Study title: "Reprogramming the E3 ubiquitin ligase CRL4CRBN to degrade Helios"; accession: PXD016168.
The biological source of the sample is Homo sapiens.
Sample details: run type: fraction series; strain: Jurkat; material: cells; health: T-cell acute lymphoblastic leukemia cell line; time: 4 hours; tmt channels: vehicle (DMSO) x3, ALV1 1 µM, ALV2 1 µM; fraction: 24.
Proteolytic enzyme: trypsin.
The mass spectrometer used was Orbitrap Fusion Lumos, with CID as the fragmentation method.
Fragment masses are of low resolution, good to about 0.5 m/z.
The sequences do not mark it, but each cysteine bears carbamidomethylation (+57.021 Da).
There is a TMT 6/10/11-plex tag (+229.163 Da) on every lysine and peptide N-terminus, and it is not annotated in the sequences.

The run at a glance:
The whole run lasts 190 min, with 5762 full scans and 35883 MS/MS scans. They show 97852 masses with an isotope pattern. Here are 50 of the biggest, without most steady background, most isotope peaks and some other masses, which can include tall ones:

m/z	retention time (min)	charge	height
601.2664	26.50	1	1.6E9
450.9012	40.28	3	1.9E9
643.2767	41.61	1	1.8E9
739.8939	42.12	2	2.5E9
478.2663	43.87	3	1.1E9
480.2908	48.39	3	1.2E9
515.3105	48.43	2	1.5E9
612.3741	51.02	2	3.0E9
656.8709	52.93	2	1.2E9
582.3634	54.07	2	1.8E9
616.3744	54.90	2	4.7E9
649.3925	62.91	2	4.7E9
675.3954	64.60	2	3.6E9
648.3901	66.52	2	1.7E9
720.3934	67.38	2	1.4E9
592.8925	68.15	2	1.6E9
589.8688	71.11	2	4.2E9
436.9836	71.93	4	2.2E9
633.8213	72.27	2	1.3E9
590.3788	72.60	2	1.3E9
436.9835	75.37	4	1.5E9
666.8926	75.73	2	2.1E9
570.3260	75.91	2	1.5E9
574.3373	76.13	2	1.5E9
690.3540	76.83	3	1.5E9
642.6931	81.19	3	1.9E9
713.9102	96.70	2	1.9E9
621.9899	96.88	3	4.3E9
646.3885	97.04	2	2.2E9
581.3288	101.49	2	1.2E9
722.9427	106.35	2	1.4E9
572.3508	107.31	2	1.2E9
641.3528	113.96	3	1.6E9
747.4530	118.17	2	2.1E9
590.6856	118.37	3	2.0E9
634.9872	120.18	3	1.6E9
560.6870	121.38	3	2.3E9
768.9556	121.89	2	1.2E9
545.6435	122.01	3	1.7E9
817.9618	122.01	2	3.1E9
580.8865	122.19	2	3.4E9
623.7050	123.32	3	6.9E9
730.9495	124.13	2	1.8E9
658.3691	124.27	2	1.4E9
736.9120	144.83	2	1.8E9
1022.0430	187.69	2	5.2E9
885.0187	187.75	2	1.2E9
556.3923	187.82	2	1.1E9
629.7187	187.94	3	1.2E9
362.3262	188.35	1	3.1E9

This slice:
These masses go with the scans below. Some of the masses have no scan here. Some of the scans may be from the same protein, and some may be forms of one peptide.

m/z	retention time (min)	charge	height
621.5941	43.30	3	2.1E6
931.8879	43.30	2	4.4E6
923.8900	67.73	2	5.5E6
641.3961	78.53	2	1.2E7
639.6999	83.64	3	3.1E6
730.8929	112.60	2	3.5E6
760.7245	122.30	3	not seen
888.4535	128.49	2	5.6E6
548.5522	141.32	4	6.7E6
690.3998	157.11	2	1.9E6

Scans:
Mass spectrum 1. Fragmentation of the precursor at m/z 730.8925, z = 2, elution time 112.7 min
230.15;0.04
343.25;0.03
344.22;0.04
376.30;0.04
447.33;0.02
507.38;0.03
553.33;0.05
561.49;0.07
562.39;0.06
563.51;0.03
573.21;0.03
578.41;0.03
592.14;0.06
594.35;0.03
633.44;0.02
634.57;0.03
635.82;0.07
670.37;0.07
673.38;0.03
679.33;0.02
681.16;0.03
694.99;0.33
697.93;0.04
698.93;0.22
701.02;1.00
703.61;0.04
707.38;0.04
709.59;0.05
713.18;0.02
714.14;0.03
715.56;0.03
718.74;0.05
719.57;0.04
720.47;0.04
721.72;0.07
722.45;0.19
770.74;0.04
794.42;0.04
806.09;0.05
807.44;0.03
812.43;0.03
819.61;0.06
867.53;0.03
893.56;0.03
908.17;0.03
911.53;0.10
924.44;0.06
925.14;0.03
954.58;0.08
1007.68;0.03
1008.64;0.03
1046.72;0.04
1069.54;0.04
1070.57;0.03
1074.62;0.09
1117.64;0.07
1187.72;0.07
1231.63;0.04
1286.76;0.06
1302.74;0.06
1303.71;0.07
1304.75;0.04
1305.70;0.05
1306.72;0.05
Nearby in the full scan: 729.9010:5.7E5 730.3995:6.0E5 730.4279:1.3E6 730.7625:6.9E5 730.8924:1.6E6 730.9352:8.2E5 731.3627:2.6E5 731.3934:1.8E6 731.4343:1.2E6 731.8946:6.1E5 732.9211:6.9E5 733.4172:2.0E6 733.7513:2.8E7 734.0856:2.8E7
Ranking:
  NYSMSVYLVR [confident, 99%]
Peak annotations:
b6 911.53
b7 1074.62
y8 954.58
b8 1187.72
y9 1117.64
b9 1286.76
b1 344.22
b4-H2O 707.38
b5-H2O 794.42
b3 594.35
b2 507.38
b5 812.43
y7 867.53
b6-H2O 893.56

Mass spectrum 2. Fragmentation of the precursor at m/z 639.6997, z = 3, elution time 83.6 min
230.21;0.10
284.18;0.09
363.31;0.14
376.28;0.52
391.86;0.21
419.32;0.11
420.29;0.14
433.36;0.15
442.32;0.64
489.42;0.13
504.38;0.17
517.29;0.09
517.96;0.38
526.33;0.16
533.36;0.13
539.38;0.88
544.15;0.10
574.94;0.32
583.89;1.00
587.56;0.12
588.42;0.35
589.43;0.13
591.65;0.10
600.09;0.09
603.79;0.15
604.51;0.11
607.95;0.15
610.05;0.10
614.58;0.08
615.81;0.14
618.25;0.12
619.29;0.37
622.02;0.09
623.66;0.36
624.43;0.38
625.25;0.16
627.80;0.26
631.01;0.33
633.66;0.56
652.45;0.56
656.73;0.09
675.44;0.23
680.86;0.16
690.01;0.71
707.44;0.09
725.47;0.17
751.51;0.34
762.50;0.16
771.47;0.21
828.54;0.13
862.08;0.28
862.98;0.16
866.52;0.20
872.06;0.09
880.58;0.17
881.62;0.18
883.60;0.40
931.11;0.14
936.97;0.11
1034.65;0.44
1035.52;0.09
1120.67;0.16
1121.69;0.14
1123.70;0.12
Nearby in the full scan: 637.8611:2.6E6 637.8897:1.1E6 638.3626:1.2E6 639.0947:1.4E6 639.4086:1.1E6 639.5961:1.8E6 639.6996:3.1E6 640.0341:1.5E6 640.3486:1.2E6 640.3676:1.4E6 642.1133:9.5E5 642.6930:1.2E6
Ranking:
  GSITHGTPADVLYK [confident, 99%]
Peak annotations:
b10^2 583.89
y2 539.38
b12^2 690.01
b7^2 442.32
y3 652.45
y1 376.28
y7 1034.65
b7 883.60
y7^2 517.96
b11-H2O^2 624.43
b4 588.42
y4 751.51
b10-H2O^2 574.94
b6^2 391.86
b13^2 771.47
y5 866.52
b5 725.47
b9^2 526.33
b12-H2O^2 680.86
b13-H2O^2 762.50
b7-H2O^2 433.36
b5^2 363.31
b4 M+1 589.43
y7 M+1 1035.52

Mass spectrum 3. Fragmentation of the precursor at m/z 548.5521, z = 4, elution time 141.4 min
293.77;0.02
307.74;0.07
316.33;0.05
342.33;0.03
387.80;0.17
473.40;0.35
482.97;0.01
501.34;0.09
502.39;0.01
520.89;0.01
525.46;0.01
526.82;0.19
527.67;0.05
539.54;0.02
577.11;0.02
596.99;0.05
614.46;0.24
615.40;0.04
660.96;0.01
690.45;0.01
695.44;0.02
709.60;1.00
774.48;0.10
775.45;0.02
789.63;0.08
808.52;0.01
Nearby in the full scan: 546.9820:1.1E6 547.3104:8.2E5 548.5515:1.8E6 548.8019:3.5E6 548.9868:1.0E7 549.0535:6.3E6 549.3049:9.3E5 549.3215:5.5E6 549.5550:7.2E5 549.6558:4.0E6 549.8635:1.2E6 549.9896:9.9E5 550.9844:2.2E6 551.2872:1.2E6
Ranking:
  LTGICPQDITSTLHHLR [probable, 90%]
Peak annotations:
y12^2 709.60
a3 473.40
b4 or b9^2 614.46
y13^3 526.82
b5^2 387.80
b5 774.48
b3 501.34
y13^2 789.63
b4^2 307.74
y10^2 596.99
b5 M+1 775.45
b3 M+1 502.39

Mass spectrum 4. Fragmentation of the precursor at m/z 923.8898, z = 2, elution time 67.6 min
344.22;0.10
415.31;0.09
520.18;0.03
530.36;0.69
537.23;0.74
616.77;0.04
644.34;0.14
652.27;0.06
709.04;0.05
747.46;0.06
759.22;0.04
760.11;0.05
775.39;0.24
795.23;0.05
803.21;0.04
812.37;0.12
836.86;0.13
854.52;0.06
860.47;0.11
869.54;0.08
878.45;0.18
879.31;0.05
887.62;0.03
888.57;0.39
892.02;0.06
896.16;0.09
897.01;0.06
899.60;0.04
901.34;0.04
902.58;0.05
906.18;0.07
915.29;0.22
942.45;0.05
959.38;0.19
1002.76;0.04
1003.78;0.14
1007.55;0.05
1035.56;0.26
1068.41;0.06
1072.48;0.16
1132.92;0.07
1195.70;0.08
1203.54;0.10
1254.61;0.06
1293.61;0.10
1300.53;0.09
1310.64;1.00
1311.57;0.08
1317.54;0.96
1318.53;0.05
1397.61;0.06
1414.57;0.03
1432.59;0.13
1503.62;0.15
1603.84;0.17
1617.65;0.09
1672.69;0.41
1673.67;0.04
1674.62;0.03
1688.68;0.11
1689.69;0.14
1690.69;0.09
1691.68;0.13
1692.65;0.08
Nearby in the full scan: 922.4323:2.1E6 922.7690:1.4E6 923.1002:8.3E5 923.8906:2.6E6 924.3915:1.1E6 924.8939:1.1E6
Ranking:
  NADNMLFCDSCDR [confident, 99%]
Peak annotations:
b9 1310.64
y10 1317.54
y4 537.23
b3 530.36
b12 1672.69
b6 888.57
b7 1035.56
b5 775.39
y7 959.38
y8 1072.48
y12 1503.62
b4 644.34
y11 1432.59
y6 812.37
a6 860.47
y9 1203.54
b1 344.22
b9-NH3 1293.61
y10-NH3 1300.53
b2 415.31
b9 M+1 1311.57
b8 1195.70
y5 652.27
a5 747.46
b10 1397.61
y10 M+1 1318.53
a7 1007.55
y7-NH3 942.45
y6-NH3 795.23
b12 M+1 1673.67
y4-NH3 520.18
y11-H2O 1414.57

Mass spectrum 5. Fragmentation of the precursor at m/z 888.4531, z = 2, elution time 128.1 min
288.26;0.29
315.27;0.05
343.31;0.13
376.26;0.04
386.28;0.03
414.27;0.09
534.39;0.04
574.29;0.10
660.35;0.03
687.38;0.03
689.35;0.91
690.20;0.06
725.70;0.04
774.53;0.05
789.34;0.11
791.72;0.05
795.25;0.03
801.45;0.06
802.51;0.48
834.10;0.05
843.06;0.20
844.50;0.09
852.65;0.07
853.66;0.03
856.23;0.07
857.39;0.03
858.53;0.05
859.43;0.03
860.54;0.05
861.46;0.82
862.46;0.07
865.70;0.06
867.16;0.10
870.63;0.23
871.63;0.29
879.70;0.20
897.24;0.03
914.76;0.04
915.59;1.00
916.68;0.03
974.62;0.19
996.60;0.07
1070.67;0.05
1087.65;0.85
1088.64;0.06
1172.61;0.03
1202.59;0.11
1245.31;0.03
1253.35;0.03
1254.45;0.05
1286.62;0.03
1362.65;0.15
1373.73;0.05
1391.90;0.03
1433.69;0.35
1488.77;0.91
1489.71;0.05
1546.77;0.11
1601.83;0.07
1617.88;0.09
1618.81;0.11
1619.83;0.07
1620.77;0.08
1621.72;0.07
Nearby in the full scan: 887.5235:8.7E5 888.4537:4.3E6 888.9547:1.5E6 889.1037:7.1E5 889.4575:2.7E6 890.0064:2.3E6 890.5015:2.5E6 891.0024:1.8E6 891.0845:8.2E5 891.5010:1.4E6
Ranking:
  LACDLLPCNSDLR [confident, 99%]
Peak annotations:
b6 915.59
b11 1488.77
b4 689.35
y9 1087.65
y7 861.46
b5 802.51
y12 1433.69
y2 288.26
precursor-H2O^2 879.70
y8 974.62
y11 1362.65
b1 343.31
y10 1202.59
b3 574.29
b2 414.27
y7-NH3 844.50
b12 1601.83
y7 M+1 862.46
b4 M+1 690.20
y9 M+1 1088.64
a1 315.27
b10 1373.73
b11 M+1 1489.71
y9-NH3 1070.67
a5 774.53
b6 M+1 916.68
b9 1286.62
b8 1172.61

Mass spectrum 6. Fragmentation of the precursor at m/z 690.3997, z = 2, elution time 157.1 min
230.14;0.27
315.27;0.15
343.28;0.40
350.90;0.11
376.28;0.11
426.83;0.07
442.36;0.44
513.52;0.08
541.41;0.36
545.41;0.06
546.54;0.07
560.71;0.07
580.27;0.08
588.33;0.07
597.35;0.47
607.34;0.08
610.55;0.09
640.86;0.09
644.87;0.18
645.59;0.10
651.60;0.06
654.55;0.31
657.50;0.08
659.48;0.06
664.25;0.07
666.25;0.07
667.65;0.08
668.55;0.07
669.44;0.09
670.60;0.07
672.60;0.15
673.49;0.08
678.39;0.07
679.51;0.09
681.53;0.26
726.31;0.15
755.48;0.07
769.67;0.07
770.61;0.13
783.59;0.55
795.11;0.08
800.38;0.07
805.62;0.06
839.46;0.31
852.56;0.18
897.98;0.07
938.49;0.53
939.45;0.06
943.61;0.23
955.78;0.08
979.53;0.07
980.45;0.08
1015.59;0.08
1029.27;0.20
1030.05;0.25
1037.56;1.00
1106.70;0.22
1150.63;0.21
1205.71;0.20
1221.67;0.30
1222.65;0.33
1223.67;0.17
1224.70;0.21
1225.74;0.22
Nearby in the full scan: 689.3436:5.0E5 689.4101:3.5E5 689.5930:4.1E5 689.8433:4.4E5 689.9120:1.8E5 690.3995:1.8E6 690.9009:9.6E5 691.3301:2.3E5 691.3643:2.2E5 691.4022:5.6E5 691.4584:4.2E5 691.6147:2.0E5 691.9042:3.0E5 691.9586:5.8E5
Ranking:
  LVVLECYVR [confident, 99%]
Peak annotations:
y8 1037.56
b5 783.59
y7 938.49
y4 597.35
b2 442.36
b1 343.28
b3 541.41
b4 654.55
y6 839.46
precursor-H2O^2 681.53
b6 943.61
b7 1106.70
b8 1205.71
y5 726.31
a1 315.27
a3 513.52
y4-NH3 580.27
a5 755.48
y7 M+1 939.45

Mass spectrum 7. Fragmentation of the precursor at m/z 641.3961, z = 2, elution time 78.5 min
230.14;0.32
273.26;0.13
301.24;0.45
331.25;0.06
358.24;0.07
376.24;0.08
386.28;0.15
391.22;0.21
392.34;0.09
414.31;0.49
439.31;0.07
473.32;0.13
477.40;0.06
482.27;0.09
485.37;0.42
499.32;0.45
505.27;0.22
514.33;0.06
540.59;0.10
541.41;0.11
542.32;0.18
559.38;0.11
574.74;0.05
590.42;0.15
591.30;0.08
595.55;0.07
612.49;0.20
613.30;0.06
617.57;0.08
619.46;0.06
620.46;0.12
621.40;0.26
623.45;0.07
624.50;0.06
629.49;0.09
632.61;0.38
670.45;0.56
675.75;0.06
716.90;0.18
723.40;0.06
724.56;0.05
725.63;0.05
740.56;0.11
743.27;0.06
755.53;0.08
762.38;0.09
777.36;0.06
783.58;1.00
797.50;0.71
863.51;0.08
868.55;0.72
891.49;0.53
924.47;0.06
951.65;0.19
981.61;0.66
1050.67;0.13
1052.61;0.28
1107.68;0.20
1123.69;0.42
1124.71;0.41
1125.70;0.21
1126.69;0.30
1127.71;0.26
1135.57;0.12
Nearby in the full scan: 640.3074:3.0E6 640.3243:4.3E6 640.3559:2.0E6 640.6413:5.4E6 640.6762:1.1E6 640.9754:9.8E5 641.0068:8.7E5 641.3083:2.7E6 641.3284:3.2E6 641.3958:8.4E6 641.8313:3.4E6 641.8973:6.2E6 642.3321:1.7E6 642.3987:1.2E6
Ranking:
  ALAGQLPAVGR [confident, 99%]
Peak annotations:
b6 783.58
y9 868.55
y8 797.50
y10 981.61
b5 670.45
b2 414.31
y5 499.32
b1 301.24
b3 485.37
precursor-H2O^2 632.61
b10 1107.68
y6 612.49
b8 951.65
b4 542.32
a2 386.28
b9 1050.67
a1 273.26
y7 740.56
y5-NH3 482.27
b7-NH3 863.51
a6 755.53
y6 M+1 613.30
a4 514.33
y7-NH3 723.40
y3 331.25

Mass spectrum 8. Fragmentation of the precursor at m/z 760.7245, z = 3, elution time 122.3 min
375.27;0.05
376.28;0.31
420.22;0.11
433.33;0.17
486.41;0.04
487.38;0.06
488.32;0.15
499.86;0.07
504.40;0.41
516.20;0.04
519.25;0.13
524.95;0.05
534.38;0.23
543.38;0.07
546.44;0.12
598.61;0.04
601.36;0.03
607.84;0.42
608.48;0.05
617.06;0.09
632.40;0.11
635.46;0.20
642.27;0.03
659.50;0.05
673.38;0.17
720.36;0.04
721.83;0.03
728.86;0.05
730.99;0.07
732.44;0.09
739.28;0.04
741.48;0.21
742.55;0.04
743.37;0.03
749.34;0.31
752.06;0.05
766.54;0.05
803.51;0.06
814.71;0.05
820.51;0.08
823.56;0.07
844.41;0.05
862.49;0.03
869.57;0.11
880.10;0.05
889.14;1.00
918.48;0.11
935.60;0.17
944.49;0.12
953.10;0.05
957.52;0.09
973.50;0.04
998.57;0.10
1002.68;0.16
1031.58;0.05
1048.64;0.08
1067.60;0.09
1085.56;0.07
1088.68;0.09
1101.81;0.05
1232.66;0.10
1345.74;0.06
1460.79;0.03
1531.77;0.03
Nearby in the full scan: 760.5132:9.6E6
Ranking:
  EEPGVQESFLDANMQK [confident, 99%]
Peak annotations:
b14^2 889.14
b9-H2O^2 607.84
y2 504.40
y1 376.28
y4 749.34
b8-H2O^2 534.38
b5 741.48
y3 635.46
b10^2 673.38
y6 935.60
b2 488.32
b6 869.57
y6-NH3 918.48
b7 998.57
b9 1232.66
b9^2 617.06
b8-H2O 1067.60
y4-NH3 732.44
y5 820.51
y7 1048.64
b11^2 730.99
b13^2 823.56
b8^2 543.38
b8 1085.56
y5-NH3 803.51
b10 1345.74
y2-NH3 487.38
y7-NH3 1031.58
b14-H2O^2 880.10
y4^2 375.27
b12^2 766.54
y7^2 524.95
b5 M+1 742.55
y8^2 598.61
y2-H2O 486.41
b12 1531.77
b11 1460.79

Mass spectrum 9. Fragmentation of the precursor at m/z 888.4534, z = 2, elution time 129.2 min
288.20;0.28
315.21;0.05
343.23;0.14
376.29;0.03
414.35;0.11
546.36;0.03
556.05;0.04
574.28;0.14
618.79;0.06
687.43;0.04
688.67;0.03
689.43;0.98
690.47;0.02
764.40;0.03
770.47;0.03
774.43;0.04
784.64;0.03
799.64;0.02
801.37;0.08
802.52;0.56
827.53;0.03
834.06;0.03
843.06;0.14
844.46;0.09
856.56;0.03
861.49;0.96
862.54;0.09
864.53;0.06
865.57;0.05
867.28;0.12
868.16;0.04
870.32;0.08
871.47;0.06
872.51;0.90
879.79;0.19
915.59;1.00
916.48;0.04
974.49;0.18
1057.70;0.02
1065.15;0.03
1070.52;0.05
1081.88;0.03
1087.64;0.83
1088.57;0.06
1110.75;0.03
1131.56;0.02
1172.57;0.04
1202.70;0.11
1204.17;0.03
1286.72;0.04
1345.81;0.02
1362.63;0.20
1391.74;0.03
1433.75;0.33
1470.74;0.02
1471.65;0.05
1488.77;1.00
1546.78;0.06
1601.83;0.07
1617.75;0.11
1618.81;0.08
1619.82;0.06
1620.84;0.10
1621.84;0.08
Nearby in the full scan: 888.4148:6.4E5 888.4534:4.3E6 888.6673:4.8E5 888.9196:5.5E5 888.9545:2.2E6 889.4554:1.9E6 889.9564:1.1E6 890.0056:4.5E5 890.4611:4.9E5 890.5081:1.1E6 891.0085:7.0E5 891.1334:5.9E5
The same precursor as scan 5. The peaks in common include that scan's b12, y2, y7, y8, y9, y10, y11 and y12.
Ranking:
  LACDLLPCNSDLR [confident, 99%]
Peak annotations:
b11 1488.77
b6 915.59
b4 689.43
y7 861.49
y9 1087.64
b5 802.52
y12 1433.75
y2 288.20
y11 1362.63
precursor-H2O^2 879.79
y8 974.49
b1 343.23
b3 574.28
y10 1202.70
b2 414.35
y7-NH3 844.46
y7 M+1 862.54
b12 1601.83
y9 M+1 1088.57
b11-NH3 1471.65
a1 315.21
y9-NH3 1070.52
b9 1286.72
b8 1172.57
a5 774.43
b6 M+1 916.48
y6 764.40
b5-H2O 784.64
a3 546.36
b4 M+1 690.47
b11-H2O 1470.74

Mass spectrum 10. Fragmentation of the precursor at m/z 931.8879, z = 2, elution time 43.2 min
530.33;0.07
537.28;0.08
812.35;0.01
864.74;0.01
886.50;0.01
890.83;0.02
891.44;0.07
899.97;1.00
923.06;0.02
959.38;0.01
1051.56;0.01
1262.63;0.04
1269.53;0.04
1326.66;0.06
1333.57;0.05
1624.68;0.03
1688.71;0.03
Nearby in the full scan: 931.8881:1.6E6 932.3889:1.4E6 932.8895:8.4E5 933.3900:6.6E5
Against scan 4, this peptide measures about 16.00 Da heavier. The peaks in common include that scan's b3, y4, y6 and y7. Moved by the same mass: scan 4's b7 to 1051.56, b9 to 1326.66, b12 to 1688.71, y10 to 1333.57.
Ranking:
  NADNM(ox)LFCDSCDR [probable, 90%]
Peak annotations:
y4 537.28
b3 530.33
b9 1326.66
y10 1333.57
b12 1688.71
precursor-H2O^2 923.06
b7 1051.56
y6 812.35
y7 959.38
b6-H2O 886.50

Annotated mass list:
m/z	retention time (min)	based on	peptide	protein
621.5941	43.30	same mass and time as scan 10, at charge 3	NADNM(ox)LFCDSCDR	KAT6A (or a close relative)
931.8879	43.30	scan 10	NADNM(ox)LFCDSCDR	KAT6A (or a close relative)
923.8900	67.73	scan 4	NADNMLFCDSCDR	KAT6A (or a close relative)
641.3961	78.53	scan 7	ALAGQLPAVGR	ATG13
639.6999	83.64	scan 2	GSITHGTPADVLYK	NCOR2
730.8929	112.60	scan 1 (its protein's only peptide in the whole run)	NYSMSVYLVR	PIAS2 (rests on one peptide)
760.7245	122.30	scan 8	EEPGVQESFLDANMQK	KAT6A
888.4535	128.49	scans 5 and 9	LACDLLPCNSDLR	ANKRD39
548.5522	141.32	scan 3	LTGICPQDITSTLHHLR	KAT6A
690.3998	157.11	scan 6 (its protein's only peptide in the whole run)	LVVLECYVR	SPRED2 (rests on one peptide)

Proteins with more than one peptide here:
- Scans 3, 4, 8 and 10: 3 peptides of Histone acetyltransferase KAT6A (KAT6A, Q92794). These scans cover residues 274-286, 719-735 and 1343-1358 of its 2004 residues. 1 of the peptides could also come from a close relative.